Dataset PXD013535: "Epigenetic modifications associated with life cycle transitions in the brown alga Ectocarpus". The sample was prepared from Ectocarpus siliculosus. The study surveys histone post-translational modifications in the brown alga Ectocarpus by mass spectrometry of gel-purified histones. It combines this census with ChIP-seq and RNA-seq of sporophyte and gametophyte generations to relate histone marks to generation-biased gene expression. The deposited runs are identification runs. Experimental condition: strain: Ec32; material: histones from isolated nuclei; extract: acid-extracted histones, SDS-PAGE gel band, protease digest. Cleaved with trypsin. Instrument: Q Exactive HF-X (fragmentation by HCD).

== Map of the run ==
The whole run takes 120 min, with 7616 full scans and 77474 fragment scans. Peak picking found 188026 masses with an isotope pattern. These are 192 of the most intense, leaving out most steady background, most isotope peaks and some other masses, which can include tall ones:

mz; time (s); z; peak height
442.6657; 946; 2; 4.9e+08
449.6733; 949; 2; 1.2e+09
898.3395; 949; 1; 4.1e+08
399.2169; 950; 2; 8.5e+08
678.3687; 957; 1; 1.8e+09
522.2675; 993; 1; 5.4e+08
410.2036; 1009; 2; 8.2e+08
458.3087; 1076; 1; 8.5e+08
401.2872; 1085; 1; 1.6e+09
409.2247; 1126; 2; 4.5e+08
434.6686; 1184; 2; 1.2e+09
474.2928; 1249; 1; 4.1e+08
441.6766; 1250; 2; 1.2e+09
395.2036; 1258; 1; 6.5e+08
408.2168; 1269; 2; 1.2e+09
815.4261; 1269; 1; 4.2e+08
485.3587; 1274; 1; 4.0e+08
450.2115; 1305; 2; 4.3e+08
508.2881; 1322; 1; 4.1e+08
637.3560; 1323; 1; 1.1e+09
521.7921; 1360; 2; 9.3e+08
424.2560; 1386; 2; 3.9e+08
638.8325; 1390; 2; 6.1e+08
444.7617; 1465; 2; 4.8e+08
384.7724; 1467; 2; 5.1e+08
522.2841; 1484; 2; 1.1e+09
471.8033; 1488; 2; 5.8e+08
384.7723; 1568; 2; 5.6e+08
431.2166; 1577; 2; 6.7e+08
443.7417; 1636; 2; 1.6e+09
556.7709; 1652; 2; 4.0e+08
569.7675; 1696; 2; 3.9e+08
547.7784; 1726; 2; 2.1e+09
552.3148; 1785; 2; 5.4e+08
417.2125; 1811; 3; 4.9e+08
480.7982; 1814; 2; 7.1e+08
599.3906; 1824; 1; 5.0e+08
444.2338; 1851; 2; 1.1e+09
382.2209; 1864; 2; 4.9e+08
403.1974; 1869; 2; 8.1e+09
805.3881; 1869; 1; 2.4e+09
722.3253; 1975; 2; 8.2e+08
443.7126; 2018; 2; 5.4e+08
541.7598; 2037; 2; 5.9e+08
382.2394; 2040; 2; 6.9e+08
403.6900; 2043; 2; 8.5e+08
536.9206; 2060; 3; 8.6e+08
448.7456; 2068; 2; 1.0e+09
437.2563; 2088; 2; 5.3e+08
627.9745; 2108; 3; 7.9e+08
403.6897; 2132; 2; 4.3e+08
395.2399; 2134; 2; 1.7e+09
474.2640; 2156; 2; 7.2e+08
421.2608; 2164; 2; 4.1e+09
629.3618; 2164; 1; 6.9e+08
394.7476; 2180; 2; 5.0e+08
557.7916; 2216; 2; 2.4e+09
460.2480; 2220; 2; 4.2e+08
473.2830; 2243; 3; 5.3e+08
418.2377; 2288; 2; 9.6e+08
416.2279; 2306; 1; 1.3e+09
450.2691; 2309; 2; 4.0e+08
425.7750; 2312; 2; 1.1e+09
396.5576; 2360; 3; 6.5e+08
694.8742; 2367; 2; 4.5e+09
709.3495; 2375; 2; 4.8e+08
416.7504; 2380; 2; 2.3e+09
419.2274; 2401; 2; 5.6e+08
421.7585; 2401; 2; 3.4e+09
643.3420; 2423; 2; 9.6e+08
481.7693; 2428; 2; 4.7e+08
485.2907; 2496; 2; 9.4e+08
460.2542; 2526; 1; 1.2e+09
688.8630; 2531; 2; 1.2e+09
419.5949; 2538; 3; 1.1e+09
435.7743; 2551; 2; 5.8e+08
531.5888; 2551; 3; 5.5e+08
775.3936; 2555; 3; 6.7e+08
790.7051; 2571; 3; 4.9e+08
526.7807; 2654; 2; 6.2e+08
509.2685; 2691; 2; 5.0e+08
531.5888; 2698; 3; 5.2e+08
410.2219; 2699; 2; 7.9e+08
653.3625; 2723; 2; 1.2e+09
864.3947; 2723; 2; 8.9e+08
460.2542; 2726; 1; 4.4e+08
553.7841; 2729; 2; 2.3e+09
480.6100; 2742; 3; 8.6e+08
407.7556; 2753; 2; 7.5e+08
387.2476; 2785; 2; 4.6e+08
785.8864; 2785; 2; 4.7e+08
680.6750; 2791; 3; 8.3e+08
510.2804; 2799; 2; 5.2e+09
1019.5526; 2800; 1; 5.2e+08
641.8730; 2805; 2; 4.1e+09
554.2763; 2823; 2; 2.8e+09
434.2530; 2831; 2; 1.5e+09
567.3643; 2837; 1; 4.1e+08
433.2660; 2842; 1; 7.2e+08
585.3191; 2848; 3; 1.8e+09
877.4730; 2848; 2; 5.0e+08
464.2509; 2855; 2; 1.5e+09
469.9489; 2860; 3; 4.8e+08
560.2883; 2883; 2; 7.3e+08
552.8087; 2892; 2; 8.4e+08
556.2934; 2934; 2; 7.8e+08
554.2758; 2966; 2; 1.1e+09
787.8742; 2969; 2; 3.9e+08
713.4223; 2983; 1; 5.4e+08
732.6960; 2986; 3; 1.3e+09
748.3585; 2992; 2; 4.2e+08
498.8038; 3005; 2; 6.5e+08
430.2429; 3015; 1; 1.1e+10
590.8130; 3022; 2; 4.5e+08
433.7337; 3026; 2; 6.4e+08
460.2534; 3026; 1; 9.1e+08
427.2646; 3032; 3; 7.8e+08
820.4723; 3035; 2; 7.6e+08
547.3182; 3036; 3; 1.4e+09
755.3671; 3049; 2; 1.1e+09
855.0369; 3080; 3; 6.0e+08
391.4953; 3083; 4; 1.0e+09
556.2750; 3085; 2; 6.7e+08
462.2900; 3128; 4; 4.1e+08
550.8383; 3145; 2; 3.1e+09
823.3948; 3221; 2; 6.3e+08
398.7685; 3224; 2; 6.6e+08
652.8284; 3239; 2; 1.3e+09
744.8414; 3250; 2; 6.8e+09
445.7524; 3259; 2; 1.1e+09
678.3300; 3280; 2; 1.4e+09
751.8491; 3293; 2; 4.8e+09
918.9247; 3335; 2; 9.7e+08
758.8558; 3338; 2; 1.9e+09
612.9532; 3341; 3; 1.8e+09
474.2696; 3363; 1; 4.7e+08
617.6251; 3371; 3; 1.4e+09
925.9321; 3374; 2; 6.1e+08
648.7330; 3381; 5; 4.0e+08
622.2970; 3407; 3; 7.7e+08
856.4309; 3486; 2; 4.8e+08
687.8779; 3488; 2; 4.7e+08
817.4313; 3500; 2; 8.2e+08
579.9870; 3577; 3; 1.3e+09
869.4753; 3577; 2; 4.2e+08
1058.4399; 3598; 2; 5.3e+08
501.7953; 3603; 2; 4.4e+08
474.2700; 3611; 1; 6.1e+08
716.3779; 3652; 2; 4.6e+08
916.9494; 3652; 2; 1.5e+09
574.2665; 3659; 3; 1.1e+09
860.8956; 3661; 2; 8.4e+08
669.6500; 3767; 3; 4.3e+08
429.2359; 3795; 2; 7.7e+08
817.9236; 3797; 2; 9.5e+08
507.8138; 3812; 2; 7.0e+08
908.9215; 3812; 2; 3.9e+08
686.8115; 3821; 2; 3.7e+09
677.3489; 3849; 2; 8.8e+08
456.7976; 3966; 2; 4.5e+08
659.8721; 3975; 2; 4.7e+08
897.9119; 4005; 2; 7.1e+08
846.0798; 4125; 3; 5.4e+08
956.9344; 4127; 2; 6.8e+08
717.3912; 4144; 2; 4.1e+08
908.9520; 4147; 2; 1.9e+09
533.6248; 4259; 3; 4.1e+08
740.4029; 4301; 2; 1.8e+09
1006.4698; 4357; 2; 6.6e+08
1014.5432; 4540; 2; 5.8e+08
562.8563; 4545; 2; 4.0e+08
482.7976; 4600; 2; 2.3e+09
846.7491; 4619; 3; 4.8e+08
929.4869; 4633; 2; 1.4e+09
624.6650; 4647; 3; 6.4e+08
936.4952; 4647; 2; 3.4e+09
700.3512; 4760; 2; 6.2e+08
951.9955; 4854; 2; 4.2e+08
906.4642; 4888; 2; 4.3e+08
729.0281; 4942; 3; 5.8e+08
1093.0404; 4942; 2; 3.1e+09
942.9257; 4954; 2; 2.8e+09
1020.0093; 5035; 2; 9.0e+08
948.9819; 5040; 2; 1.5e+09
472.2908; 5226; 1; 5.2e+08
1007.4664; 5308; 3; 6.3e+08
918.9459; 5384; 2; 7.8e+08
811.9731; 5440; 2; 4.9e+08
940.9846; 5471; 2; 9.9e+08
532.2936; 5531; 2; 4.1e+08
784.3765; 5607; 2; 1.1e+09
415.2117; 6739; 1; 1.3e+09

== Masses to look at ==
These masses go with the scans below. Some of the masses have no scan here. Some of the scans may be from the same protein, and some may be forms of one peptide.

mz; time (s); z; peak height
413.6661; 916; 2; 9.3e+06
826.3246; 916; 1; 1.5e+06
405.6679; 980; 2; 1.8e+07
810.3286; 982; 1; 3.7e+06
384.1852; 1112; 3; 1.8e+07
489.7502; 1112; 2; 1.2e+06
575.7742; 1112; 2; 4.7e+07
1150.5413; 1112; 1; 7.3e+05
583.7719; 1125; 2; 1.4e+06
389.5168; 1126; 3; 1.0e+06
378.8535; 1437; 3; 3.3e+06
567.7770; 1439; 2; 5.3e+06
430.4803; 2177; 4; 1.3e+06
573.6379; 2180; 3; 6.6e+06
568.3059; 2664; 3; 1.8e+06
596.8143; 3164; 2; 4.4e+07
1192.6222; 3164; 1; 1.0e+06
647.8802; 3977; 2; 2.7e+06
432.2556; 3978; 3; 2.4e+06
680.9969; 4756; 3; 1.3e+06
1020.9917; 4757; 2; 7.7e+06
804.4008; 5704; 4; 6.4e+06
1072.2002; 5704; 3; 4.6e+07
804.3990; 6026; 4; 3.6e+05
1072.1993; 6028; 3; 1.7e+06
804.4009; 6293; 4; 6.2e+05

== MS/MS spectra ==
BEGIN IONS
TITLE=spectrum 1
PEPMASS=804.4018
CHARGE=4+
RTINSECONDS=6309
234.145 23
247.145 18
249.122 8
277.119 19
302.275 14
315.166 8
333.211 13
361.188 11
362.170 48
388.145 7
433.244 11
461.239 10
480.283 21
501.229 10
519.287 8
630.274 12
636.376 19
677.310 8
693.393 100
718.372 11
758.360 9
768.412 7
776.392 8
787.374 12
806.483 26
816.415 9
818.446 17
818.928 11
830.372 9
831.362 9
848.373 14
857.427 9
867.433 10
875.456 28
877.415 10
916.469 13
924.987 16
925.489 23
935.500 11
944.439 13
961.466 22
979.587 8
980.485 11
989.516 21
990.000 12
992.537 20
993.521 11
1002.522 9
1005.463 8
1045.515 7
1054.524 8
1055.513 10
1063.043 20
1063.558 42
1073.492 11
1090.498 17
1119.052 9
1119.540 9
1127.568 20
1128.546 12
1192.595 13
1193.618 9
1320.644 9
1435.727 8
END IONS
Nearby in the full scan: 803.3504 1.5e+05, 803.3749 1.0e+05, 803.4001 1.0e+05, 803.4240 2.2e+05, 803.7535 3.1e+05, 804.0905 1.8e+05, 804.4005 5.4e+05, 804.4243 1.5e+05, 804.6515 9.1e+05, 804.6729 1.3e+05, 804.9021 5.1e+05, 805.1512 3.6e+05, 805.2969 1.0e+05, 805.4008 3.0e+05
ID: VFDVTDGNIEFEVNTVDKEAGEIGGVFVSK
Confidence: 99%
From: Manganese stabilising protein (PsbO, D8LG03)
Interpreted peaks: 234.15 y2, 247.15 b2, 249.12 int. EF-CO, 277.12 int. EF, 315.17 int. VNT, 333.21 y3, 361.19 int. GGVF, 362.17 b3, 388.15 int. TDGN, 433.24 a4, 461.24 b4, 480.28 y4, 636.38 y6, 677.31 b6, 693.39 y7, 718.37 y14^2, 806.48 y8, 818.45 y16^2, 830.37 b8-H2O, 831.36 b8-NH3, 848.37 b8, 875.46 y17^2, 916.47 y18-NH3^2, 924.99 y18^2, 925.49 y18^2 iso1, 944.44 b9-NH3, 961.47 b9, 989.52 y19^2, 992.54 y10, 1054.52 y20-NH3^2, 1063.04 y20^2, 1063.56 y11, 1073.49 b10-NH3, 1090.50 b10, 1119.05 y21-NH3^2, 1127.57 y21^2, 1435.73 y14

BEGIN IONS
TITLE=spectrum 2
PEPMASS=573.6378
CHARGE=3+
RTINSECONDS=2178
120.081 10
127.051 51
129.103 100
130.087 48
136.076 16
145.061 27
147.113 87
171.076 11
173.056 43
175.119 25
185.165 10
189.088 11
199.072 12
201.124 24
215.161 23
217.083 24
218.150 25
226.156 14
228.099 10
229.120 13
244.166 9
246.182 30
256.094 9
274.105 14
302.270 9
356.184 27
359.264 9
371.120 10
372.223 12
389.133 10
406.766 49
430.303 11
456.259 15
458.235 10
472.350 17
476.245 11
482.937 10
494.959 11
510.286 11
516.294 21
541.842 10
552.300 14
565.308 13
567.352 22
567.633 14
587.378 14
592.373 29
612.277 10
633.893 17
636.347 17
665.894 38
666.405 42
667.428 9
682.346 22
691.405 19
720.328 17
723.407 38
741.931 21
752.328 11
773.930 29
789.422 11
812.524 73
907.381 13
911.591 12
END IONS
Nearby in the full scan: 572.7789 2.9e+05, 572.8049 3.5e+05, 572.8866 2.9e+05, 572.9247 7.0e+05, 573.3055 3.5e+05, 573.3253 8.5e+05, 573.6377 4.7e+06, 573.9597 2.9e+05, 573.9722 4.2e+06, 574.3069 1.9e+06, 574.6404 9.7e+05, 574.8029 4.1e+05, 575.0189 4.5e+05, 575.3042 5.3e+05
ID: GDTDM(ox)GSKVPKDILVK
Confidence: 99%
From: Manganese stabilising protein (PsbO, D8LG03)
Interpreted peaks: 129.10 y1-H2O, 130.09 y1-NH3, 145.06 a2, 147.11 y1, 173.06 b2, 189.09 int. DT-CO, 199.07 int. DT-H2O, 201.12 int. DI-CO, 217.08 int. DT, 226.16 int. PK, 229.12 int. DI, 246.18 y2, 256.09 b3-H2O, 274.11 b3, 359.26 y3, 371.12 b4-H2O, 372.22 int. GSKV, 389.13 b4, 406.77 y7^2, 472.35 y4, 567.35 int. PKDIL, 567.63 prec-H2O^3, 587.38 y5, 592.37 y11^2, 633.89 y12-CH4SO^2, 665.89 y12^2, 691.41 y13-CH4SO^2, 723.41 y13^2, 741.93 y14-CH4SO^2, 773.93 y14^2, 812.52 y7, 907.38 b9, 911.59 y8

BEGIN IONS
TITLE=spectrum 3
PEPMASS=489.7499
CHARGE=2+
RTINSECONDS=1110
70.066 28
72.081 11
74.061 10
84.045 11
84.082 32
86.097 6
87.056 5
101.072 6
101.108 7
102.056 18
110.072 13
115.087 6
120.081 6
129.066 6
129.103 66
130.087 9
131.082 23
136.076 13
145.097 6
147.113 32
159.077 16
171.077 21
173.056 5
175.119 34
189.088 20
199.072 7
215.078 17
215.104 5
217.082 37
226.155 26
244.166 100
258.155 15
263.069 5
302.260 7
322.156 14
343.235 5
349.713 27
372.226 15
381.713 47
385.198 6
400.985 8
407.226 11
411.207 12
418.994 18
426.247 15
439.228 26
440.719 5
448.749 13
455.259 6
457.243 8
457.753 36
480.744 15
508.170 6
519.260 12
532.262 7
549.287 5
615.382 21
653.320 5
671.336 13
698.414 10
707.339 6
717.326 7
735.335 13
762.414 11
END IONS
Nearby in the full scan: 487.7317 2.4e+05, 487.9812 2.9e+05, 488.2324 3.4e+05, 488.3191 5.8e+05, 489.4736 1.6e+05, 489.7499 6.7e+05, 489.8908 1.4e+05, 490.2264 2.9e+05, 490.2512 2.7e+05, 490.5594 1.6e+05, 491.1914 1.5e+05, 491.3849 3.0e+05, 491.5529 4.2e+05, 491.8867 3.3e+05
ID: TDM(ox)GSKVPK
Confidence: 99%
From: Manganese stabilising protein (PsbO, D8LG03)
Interpreted peaks: 70.07 imm P, 72.08 imm V, 74.06 a1, 84.08 imm K-NH3, 101.11 imm K, 129.10 y1-H2O, 130.09 y1-NH3, 147.11 y1, 189.09 a2, 199.07 b2-H2O, 217.08 b2, 226.16 y2-H2O, 244.17 y2, 343.24 y3, 349.71 y7-CH4SO^2, 372.23 int. GSKV, 381.71 y7^2, 407.23 y8-CH4SO^2, 439.23 y8^2, 457.75 prec-CH4SO^2, 480.74 prec-H2O^2, 508.17 b5, 615.38 y6, 671.34 b7-CH4SO, 707.34 a7, 717.33 b7-H2O, 735.34 b7, 762.41 y7

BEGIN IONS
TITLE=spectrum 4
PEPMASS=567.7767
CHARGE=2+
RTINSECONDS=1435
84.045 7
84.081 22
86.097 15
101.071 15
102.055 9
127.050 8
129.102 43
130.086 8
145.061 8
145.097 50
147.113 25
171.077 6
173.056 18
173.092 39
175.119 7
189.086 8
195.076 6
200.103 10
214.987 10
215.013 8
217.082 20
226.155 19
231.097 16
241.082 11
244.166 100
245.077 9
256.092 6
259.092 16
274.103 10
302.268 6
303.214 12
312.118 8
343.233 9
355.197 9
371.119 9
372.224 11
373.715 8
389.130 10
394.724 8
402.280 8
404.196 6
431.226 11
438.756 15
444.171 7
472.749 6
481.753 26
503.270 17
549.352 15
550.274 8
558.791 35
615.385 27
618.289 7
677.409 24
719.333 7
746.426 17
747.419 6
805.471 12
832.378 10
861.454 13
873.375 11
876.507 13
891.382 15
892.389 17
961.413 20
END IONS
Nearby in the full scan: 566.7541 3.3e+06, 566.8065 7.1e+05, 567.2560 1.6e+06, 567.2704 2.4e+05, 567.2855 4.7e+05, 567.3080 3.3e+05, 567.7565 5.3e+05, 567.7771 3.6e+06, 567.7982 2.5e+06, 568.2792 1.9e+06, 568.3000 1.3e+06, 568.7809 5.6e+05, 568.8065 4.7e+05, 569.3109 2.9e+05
Relative to scan 3, this peptide measures about 156.05 Da heavier. The peaks in common include that scan's y1, y2, y3 and y6. Shifted by that mass: scan 3's b7 to 891.38 (b9 here).
ID: GDTDMGSKVPK
Confidence: 99%
From: Manganese stabilising protein (PsbO, D8LG03)
Interpreted peaks: 84.08 imm K-NH3, 129.10 y1-H2O, 130.09 y1-NH3, 145.06 a2, 147.11 y1, 173.06 b2, 226.16 y2-H2O, 244.17 y2, 256.09 b3-H2O, 274.10 b3, 343.23 y3, 371.12 b4-H2O, 372.22 int. GSKV, 373.72 y7^2, 389.13 b4, 404.20 int. MGSK, 431.23 y8^2, 472.75 y9-H2O^2, 481.75 y9^2, 615.39 y6, 746.43 y7, 861.45 y8, 873.38 b9-H2O, 891.38 b9, 892.39 b9 iso1
Looks chimeric with: EEAQQFVRK, 2+, precursor 567.80. Ions: 259.09 b2, 303.21 y2, 402.28 y3, 549.35 y4, 677.41 y5, 805.47 y6, 876.51 y7

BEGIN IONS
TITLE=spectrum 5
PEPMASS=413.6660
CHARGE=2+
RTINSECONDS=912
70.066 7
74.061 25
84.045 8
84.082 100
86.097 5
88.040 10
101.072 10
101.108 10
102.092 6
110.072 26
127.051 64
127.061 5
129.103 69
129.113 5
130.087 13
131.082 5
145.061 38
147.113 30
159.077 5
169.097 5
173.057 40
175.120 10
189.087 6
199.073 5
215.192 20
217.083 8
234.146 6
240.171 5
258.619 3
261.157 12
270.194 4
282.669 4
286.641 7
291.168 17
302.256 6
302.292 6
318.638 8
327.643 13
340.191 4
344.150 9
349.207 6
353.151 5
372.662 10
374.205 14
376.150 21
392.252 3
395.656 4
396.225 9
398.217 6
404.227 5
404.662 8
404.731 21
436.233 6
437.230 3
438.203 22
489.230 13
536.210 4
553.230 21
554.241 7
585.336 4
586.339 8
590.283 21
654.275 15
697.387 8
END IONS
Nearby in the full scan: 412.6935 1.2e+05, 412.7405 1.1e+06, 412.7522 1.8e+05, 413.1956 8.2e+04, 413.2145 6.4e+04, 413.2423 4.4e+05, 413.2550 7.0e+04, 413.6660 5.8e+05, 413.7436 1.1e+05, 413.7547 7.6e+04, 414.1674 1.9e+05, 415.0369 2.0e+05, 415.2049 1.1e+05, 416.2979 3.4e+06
Compared with scan 2, the neutral mass is about 892.57 Da lighter. Recurring here: that scan's b2 and y1. Moved by the same mass, divided by the ion's charge: that scan's y14^2 to 327.64 (y6^2 here).
ID: GDTDM(ox)GSK
Confidence: 99%
From: Manganese stabilising protein (PsbO, D8LG03)
Interpreted peaks: 74.06 imm T, 84.08 imm K-NH3, 88.04 imm D, 101.11 imm K, 129.10 y1-H2O, 130.09 y1-NH3, 145.06 a2, 147.11 y1, 173.06 b2, 234.15 y2, 291.17 y3, 318.64 y6-H2O^2, 327.64 y6^2, 374.21 y4-CH4SO, 376.15 y7-H2O^2, 404.66 prec-H2O^2, 438.20 y4, 489.23 y5-CH4SO, 536.21 y5-NH3, 553.23 y5, 590.28 y6-CH4SO, 654.28 y6

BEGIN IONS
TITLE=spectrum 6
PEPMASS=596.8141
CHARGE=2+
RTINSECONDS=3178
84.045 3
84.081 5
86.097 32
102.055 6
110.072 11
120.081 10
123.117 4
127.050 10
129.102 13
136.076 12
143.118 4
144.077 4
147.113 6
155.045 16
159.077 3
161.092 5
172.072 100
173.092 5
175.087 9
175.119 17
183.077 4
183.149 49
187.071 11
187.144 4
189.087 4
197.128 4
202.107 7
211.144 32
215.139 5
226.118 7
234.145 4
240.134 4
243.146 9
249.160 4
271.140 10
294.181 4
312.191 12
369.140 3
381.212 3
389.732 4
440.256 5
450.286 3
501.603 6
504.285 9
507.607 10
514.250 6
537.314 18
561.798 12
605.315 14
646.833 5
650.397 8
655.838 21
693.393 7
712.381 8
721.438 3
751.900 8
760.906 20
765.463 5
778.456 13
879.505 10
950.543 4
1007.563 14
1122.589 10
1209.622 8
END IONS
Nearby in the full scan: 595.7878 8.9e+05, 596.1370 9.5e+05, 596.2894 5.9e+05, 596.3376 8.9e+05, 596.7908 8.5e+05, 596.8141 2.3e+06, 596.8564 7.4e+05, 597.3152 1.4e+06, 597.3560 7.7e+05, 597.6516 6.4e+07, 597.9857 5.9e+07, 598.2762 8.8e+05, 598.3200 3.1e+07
ID: EAGEIGGVFVSK
Confidence: 90%
From: Manganese stabilising protein (PsbO, D8LG03)
Interpreted peaks: 84.05 imm E-H2O, 84.08 imm K-NH3, 86.10 imm L/I, 102.06 a1, 120.08 imm F, 129.10 y1-H2O, 147.11 y1, 173.09 a2, 183.08 b2-H2O, 234.15 y2, 369.14 b4-H2O, 693.39 y7

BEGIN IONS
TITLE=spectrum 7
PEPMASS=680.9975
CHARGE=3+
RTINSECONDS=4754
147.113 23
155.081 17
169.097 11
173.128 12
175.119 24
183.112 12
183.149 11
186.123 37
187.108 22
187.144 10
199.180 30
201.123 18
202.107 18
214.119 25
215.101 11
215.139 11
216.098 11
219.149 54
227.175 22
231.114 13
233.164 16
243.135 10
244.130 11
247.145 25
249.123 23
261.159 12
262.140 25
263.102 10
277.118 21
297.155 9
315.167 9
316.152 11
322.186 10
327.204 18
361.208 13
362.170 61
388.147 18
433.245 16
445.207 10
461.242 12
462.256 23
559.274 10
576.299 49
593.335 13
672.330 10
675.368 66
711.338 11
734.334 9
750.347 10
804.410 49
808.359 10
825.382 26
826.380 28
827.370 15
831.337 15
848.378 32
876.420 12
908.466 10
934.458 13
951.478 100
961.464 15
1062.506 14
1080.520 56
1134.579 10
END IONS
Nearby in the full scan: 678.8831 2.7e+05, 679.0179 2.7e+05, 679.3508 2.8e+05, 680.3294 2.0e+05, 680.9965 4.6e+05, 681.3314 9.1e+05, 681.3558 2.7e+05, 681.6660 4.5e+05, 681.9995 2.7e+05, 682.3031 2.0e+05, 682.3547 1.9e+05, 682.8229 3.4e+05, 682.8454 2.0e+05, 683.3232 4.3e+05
Relative to scan 1, the neutral mass is about 1173.61 Da lighter. The peaks in common include scan 1's b2, b3, b4, b8 and b9.
ID: VFDVTDGNIEFEVNTVDK
Confidence: 99%
From: Manganese stabilising protein (PsbO, D8LG03)
Interpreted peaks: 147.11 y1, 173.13 int. VT-CO, 183.11 int. VT-H2O, 186.12 int. VN-CO, 187.11 int. DV-CO, 201.12 int. VT, 214.12 int. VN, 215.10 int. DV, 215.14 int. IE-CO, 216.10 int. NT, 219.15 a2, 243.14 int. IE, 244.13 y2-H2O, 247.15 b2, 249.12 int. EF-CO, 262.14 y2, 263.10 int. FD, 277.12 int. EF, 297.16 int. VNT-H2O, 315.17 int. VNT, 316.15 int. DVT, 361.21 y3, 362.17 b3, 388.15 int. TDGN, 433.25 a4, 461.24 b4, 462.26 y4, 559.27 y5-NH3, 576.30 y5, 675.37 y6, 734.33 b7, 804.41 y7, 848.38 b8, 934.46 y8-NH3, 951.48 y8, 961.46 b9, 1062.51 y9-H2O, 1080.52 y9

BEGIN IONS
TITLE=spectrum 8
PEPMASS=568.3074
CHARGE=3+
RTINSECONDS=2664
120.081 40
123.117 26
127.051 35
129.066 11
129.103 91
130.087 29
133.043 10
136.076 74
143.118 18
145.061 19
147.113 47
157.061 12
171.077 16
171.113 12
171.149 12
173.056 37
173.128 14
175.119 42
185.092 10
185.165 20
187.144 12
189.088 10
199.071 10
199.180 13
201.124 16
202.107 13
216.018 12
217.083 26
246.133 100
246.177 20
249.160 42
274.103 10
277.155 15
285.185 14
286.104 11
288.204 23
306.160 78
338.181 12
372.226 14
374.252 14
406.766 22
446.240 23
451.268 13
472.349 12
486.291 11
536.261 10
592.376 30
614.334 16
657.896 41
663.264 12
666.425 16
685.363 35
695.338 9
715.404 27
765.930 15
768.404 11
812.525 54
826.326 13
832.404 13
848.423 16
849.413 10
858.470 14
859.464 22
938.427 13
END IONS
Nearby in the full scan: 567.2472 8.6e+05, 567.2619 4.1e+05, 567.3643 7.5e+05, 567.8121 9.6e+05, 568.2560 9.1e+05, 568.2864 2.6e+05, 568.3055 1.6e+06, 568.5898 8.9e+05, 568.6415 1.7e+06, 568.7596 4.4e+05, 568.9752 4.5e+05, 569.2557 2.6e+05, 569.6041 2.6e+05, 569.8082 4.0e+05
Relative to scan 2, the neutral mass is about 15.99 Da lighter. The peaks in common include scan 2's b2, b3, y1, y2, y4, y7, y7^2 and y11^2. Moved by the same mass, divided by the ion's charge: that scan's y12^2 to 657.90, y13^2 to 715.40, y14^2 to 765.93.
ID: GDTDMGSKVPKDILVK
Confidence: 99%
From: Manganese stabilising protein (PsbO, D8LG03)
Interpreted peaks: 129.10 y1-H2O, 130.09 y1-NH3, 145.06 a2, 147.11 y1, 173.06 b2, 246.18 y2, 274.10 b3, 285.19 y5-H2O^2, 372.23 int. GSKV, 406.77 y7^2, 472.35 y4, 592.38 y11^2, 657.90 y12^2, 715.40 y13^2, 765.93 y14^2, 812.53 y7

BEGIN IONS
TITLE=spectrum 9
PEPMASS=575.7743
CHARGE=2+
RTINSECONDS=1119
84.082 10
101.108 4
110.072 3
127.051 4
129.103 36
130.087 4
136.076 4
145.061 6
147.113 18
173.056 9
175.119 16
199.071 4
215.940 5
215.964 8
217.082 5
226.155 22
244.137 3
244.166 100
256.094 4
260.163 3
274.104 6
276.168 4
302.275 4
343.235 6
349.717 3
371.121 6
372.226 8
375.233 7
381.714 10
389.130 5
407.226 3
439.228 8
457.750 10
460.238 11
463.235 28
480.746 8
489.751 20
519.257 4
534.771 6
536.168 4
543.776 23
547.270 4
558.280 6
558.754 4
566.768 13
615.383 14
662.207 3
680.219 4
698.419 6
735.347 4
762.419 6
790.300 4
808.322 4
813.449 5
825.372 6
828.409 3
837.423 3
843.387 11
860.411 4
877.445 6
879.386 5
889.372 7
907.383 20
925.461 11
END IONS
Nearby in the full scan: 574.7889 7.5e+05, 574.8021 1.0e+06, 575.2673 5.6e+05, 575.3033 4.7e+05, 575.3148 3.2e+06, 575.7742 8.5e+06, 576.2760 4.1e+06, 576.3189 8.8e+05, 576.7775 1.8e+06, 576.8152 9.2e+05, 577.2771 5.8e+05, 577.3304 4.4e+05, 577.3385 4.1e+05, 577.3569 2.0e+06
Compared with scan 4, this peptide measures about 16.00 Da heavier. The peaks in common include scan 4's b2, b3, b4, y1, y2, y3 and y6. Shifted by that mass, divided by the ion's charge: that scan's b9 to 907.38, y7 to 762.42, y7^2 to 381.71, y8 to 877.45, y8^2 to 439.23.
ID: GDTDM(ox)GSKVPK
Confidence: 99%
From: Manganese stabilising protein (PsbO, D8LG03)
Interpreted peaks: 84.08 imm K-NH3, 101.11 imm K, 129.10 y1-H2O, 130.09 y1-NH3, 145.06 a2, 147.11 y1, 173.06 b2, 199.07 int. DT-H2O, 217.08 int. DT, 226.16 y2-H2O, 244.17 y2, 256.09 b3-H2O, 274.10 b3, 343.24 y3, 349.72 y7-CH4SO^2, 371.12 b4-H2O, 372.23 int. GSKV, 381.71 y7^2, 389.13 b4, 407.23 y8-CH4SO^2, 439.23 y8^2, 457.75 y9-CH4SO^2, 480.75 y9-H2O^2, 489.75 y9^2, 536.17 b5, 543.78 prec-CH4SO^2, 547.27 y10^2, 566.77 prec-H2O^2, 615.38 y6, 662.21 b7-H2O, 680.22 b7, 698.42 y7-CH4SO, 762.42 y7, 790.30 b8-H2O, 808.32 b8, 813.45 y8-CH4SO, 843.39 b9-CH4SO, 877.45 y8, 879.39 a9, 889.37 b9-H2O, 907.38 b9

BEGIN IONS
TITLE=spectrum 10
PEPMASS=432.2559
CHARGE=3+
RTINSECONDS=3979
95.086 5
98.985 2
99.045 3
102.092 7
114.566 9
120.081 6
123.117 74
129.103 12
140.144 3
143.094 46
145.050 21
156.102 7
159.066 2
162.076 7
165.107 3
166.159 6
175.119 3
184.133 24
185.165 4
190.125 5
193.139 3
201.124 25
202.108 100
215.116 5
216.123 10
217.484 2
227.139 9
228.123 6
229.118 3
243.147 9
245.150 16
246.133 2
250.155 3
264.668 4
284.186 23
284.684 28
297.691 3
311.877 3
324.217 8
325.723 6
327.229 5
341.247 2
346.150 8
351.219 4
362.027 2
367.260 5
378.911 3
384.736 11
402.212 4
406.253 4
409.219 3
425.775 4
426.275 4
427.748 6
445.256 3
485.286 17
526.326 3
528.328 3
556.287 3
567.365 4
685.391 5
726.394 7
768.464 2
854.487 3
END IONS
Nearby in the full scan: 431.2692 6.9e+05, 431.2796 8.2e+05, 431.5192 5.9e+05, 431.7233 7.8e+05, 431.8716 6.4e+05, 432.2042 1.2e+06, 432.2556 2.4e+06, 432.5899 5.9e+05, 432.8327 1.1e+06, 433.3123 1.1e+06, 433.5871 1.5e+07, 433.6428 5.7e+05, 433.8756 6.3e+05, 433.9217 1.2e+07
ID: DILVKGIFYAR
Confidence: 90%
From: Manganese stabilising protein (PsbO, D8LG03)
Interpreted peaks: 120.08 imm F, 175.12 y1, 201.12 a2, 229.12 b2, 409.22 y3, 427.75 y7^2, 556.29 y4, 726.39 y6, 854.49 y7

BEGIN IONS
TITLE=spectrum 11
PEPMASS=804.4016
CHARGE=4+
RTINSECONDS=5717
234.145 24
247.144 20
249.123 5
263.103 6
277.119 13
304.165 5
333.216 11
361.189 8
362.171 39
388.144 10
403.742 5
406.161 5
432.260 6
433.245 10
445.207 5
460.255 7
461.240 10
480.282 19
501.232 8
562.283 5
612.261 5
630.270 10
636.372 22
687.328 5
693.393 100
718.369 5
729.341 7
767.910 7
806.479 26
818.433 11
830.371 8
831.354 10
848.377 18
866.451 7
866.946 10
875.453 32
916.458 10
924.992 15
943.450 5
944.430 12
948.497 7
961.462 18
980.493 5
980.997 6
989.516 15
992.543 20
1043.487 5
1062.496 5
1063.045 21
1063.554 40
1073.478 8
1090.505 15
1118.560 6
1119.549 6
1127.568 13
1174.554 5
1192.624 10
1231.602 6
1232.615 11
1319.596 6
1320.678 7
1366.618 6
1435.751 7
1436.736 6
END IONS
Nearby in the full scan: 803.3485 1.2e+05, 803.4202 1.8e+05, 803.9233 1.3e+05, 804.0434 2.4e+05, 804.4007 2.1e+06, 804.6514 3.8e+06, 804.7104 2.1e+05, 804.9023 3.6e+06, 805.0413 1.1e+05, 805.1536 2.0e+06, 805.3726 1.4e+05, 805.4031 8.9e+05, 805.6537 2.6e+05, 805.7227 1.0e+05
The same precursor as scan 1, but 10 min earlier. Recurring here: scan 1's y14, y14^2, y16^2, y17^2, y18^2, y19^2, y20^2 and y21^2.
ID: VFDVTDGNIEFEVNTVDKEAGEIGGVFVSK
Confidence: 99%
From: Manganese stabilising protein (PsbO, D8LG03)
Interpreted peaks: 234.15 y2, 247.14 b2, 249.12 int. EF-CO, 263.10 int. FD, 277.12 int. EF, 304.17 int. GVF, 333.22 y3, 361.19 int. GGVF, 362.17 b3, 388.14 int. TDGN, 403.74 y8^2, 406.16 int. EFE, 433.25 a4, 461.24 b4, 480.28 y4, 562.28 b5, 636.37 y6, 693.39 y7, 718.37 y14^2, 767.91 y15^2, 806.48 y8, 818.43 y16^2, 830.37 b8-H2O, 831.35 b8-NH3, 848.38 b8, 866.45 y17-H2O^2, 866.95 y17-NH3^2, 875.45 y17^2, 924.99 y18^2, 943.45 b9-H2O, 944.43 b9-NH3, 961.46 b9, 981.00 y19-NH3^2, 989.52 y19^2, 992.54 y10, 1063.05 y20^2, 1063.55 y20^2 iso1, 1073.48 b10-NH3, 1090.51 b10, 1118.56 y21-H2O^2, 1127.57 y21^2, 1192.62 y12, 1232.62 y23-NH3^2, 1366.62 b12, 1435.75 y14

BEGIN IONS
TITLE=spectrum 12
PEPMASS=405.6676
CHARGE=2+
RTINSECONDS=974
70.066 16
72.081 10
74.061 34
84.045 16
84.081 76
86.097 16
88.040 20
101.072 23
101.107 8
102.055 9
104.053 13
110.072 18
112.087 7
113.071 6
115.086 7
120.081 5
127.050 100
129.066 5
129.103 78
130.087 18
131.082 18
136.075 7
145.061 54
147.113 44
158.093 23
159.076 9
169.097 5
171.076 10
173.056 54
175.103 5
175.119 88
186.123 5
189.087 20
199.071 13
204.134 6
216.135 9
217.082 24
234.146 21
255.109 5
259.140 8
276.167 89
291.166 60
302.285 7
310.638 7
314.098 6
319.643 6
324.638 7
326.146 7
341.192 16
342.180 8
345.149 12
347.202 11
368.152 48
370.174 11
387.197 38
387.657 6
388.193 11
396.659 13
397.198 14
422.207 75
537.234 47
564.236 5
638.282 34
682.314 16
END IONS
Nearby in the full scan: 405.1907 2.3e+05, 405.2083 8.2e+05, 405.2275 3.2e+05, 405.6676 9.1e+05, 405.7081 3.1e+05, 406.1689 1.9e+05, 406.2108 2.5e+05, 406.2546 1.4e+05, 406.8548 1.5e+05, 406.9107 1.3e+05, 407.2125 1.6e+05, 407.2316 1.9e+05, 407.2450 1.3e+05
Compared with scan 5, this peptide measures about 16.00 Da lighter. Recurring here: that scan's b2, y1, y2 and y3. Moved by the same mass, divided by the ion's charge: scan 5's y4 to 422.21, y5 to 537.23, y6 to 638.28, y6^2 to 319.64.
ID: GDTDMGSK
Confidence: 99%
From: Manganese stabilising protein (PsbO, D8LG03)
Interpreted peaks: 74.06 imm T, 84.08 imm K-NH3, 88.04 imm D, 101.11 imm K, 104.05 imm M, 129.10 y1-H2O, 130.09 y1-NH3, 145.06 a2, 147.11 y1, 173.06 b2, 216.14 y2-H2O, 234.15 y2, 291.17 y3, 310.64 y6-H2O^2, 319.64 y6^2, 368.15 y7-H2O^2, 422.21 y4, 537.23 y5, 638.28 y6

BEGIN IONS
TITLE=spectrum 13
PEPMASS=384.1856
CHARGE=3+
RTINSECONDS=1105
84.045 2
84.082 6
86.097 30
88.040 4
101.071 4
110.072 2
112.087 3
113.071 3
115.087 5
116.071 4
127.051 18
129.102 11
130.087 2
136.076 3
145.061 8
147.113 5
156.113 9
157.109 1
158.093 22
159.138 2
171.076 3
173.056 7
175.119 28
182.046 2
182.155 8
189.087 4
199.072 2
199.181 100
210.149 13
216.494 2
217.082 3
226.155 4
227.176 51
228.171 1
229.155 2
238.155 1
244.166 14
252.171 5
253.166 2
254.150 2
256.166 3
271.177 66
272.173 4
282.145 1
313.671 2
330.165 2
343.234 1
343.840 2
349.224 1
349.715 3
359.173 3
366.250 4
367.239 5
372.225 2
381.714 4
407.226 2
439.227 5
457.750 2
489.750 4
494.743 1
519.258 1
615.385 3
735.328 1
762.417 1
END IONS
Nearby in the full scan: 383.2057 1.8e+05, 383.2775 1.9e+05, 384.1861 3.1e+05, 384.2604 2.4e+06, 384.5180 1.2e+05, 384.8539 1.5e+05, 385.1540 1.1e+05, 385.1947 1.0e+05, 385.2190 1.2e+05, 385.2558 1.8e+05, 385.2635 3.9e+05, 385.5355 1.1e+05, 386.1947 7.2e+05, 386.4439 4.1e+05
The same neutral mass as scan 9, in a different charge state and at about the same time. Recurring here: scan 9's y1, y2, y3, y6, y7, y7^2, y8^2 and y9^2.
ID: GDTDM(ox)GSKVPK
Confidence: 90%
From: Manganese stabilising protein (PsbO, D8LG03)
Interpreted peaks: 84.08 imm K-NH3, 88.04 imm D, 129.10 y1-H2O, 130.09 y1-NH3, 145.06 a2, 147.11 y1, 173.06 b2, 226.16 y2-H2O, 244.17 y2, 343.23 y3, 349.72 y7-CH4SO^2, 381.71 y7^2, 407.23 y8-CH4SO^2, 439.23 y8^2, 457.75 y9-CH4SO^2, 489.75 y9^2, 615.39 y6, 762.42 y7

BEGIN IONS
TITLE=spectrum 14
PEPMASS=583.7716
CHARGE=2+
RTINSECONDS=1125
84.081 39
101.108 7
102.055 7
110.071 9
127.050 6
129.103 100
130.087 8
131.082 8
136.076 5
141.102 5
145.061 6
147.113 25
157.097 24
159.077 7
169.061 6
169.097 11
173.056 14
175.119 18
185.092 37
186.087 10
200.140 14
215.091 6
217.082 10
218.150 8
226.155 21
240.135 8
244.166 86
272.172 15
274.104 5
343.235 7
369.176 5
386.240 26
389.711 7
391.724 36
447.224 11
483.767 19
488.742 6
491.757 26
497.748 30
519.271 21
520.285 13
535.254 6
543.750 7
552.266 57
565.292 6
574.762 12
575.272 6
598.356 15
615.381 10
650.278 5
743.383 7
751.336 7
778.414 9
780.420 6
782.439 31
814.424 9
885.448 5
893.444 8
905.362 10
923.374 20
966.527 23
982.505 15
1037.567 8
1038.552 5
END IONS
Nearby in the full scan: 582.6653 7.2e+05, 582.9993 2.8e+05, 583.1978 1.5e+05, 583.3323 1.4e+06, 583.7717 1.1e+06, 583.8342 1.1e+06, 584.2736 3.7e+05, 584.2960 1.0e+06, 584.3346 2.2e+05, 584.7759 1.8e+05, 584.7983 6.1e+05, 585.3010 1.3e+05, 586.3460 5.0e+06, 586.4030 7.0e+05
Against scan 4, this peptide measures about 31.99 Da heavier. Recurring here: that scan's b2, b3, y1, y2, y3 and y6. Shifted by that mass, divided by the ion's charge: that scan's b9 to 923.37, y7 to 778.41, y7^2 to 389.71, y8 to 893.44, y8^2 to 447.22.
ID: GDTDM(diox)GSKVPK
Confidence: 90%
From: Manganese stabilising protein (PsbO, D8LG03)
Interpreted peaks: 84.08 imm K-NH3, 101.11 imm K, 129.10 y1-H2O, 130.09 y1-NH3, 145.06 a2, 147.11 y1, 173.06 b2, 226.16 y2-H2O, 244.17 y2, 274.10 b3, 343.24 y3, 389.71 y7^2, 447.22 y8^2, 488.74 y9-H2O^2, 497.75 y9^2, 574.76 prec-H2O^2, 598.36 y6-NH3, 615.38 y6, 778.41 y7, 893.44 y8, 905.36 b9-H2O, 923.37 b9

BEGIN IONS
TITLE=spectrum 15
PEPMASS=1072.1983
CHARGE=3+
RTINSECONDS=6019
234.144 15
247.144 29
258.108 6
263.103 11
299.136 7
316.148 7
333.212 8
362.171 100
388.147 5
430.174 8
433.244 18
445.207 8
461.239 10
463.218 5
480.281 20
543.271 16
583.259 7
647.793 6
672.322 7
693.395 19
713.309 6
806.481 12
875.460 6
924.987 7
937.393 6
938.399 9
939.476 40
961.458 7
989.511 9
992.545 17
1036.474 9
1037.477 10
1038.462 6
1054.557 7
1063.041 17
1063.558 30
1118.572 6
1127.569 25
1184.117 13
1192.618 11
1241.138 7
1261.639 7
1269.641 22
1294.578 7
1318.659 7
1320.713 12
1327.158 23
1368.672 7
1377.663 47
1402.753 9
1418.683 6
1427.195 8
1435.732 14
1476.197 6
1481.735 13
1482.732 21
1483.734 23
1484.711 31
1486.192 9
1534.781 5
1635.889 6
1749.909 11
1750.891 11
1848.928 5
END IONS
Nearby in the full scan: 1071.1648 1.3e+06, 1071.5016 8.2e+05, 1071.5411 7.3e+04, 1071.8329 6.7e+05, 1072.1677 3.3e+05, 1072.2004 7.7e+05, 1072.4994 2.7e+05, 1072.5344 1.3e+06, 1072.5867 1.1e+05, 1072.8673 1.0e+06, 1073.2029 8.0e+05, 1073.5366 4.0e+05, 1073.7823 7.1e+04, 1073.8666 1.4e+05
Same neutral mass as scan 11, in a different charge state, but 5 min later. Shared peaks include that scan's y10, y12, y14, y17^2, y18^2, y19^2, y20^2 and y21^2.
ID: VFDVTDGNIEFEVNTVDKEAGEIGGVFVSK
Confidence: 99%
From: Manganese stabilising protein (PsbO, D8LG03)
Interpreted peaks: 234.14 y2, 247.14 b2, 258.11 int. EAG, 263.10 int. FD, 316.15 int. DVT, 333.21 y3, 362.17 b3, 388.15 int. TDGN, 433.24 a4, 461.24 b4, 463.22 int. FDVT, 480.28 y4, 693.40 y7, 806.48 y8, 875.46 y17^2, 924.99 y18^2, 961.46 b9, 989.51 y19^2, 992.55 y10, 1063.04 y20^2, 1063.56 y11, 1118.57 y21-H2O^2, 1127.57 y21^2, 1184.12 y22^2, 1192.62 y12, 1241.14 y23^2, 1269.64 y24^2, 1318.66 y25-NH3^2, 1320.71 y13, 1327.16 y25^2, 1368.67 y26-H2O^2, 1377.66 y26^2, 1418.68 y27-NH3^2, 1427.20 y27^2, 1435.73 y14, 1476.20 y28-NH3^2, 1482.73 b28-NH3^2, 1484.71 y28^2, 1534.78 y15, 1635.89 y16, 1749.91 y17
Looks chimeric with: NPTNYFAEVEQMAYAPSNMIPGIEPSPDK, 3+, precursor 1070.83. Ions: 672.32 y6, 939.48 y9, 1036.47 b9, 1481.74 y14

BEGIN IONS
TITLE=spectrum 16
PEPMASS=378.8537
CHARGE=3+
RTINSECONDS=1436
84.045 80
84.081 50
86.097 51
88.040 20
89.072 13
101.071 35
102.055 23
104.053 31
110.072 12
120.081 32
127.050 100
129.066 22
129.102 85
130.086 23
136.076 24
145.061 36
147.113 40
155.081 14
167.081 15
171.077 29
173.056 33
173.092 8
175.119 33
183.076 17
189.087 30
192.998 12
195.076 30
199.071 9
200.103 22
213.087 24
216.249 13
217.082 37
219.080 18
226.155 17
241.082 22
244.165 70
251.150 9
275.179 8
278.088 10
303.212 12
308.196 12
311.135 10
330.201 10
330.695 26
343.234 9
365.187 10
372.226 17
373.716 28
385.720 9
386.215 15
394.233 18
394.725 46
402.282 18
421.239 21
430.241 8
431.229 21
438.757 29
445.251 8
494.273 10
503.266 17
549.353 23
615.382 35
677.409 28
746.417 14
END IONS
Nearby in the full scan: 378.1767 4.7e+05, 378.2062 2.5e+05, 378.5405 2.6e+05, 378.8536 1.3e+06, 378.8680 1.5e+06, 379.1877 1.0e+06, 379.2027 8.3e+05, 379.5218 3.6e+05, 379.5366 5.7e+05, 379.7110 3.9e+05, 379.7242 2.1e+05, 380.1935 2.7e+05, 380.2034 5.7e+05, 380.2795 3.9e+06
Same neutral mass as scan 4, at another charge and at about the same time. Recurring here: scan 4's b2, y1, y2, y3, y6, y7, y7^2 and y8^2.
ID: GDTDMGSKVPK
Confidence: 99%
From: Manganese stabilising protein (PsbO, D8LG03)
Interpreted peaks: 84.08 imm K-NH3, 88.04 imm D, 104.05 imm M, 129.10 y1-H2O, 130.09 y1-NH3, 145.06 a2, 147.11 y1, 173.06 b2, 226.16 y2-H2O, 244.17 y2, 308.20 y6^2, 343.23 y3, 372.23 int. GSKV, 373.72 y7^2, 431.23 y8^2, 615.38 y6, 746.42 y7

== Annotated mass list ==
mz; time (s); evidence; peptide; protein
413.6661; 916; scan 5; GDTDM(ox)GSK; PsbO
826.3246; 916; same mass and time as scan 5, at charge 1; GDTDM(ox)GSK; PsbO
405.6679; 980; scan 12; GDTDMGSK; PsbO
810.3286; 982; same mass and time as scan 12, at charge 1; GDTDMGSK; PsbO
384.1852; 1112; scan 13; GDTDM(ox)GSKVPK; PsbO
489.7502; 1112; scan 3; TDM(ox)GSKVPK; PsbO
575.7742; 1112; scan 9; GDTDM(ox)GSKVPK; PsbO
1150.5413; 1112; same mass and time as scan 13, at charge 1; GDTDM(ox)GSKVPK; PsbO
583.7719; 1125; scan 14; GDTDM(diox)GSKVPK; PsbO
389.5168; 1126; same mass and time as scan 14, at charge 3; GDTDM(diox)GSKVPK; PsbO
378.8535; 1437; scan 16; GDTDMGSKVPK; PsbO
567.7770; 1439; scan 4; GDTDMGSKVPK; PsbO
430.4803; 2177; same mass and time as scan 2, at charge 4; GDTDM(ox)GSKVPKDILVK; PsbO
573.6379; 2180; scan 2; GDTDM(ox)GSKVPKDILVK; PsbO
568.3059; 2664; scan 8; GDTDMGSKVPKDILVK; PsbO
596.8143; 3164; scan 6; EAGEIGGVFVSK; PsbO
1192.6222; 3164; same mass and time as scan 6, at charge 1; EAGEIGGVFVSK; PsbO
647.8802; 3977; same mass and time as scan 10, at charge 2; DILVKGIFYAR; PsbO
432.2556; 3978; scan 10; DILVKGIFYAR; PsbO
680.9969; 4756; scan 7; VFDVTDGNIEFEVNTVDK; PsbO
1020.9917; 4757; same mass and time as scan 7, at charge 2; VFDVTDGNIEFEVNTVDK; PsbO
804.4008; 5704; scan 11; VFDVTDGNIEFEVNTVDKEAGEIGGVFVSK; PsbO
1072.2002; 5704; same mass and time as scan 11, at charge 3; VFDVTDGNIEFEVNTVDKEAGEIGGVFVSK; PsbO
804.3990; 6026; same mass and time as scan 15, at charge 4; VFDVTDGNIEFEVNTVDKEAGEIGGVFVSK; PsbO
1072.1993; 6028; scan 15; VFDVTDGNIEFEVNTVDKEAGEIGGVFVSK; PsbO
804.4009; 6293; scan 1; VFDVTDGNIEFEVNTVDKEAGEIGGVFVSK; PsbO

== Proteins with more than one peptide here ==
- Scans 1, 2, 3, 4, 5, 6, 7, 8, 9, 10, 11, 12, 13, 14, 15 and 16: 8 peptides of Manganese stabilising protein (PsbO, D8LG03). These scans cover residues 270-299 and 302-323 of its 325 residues.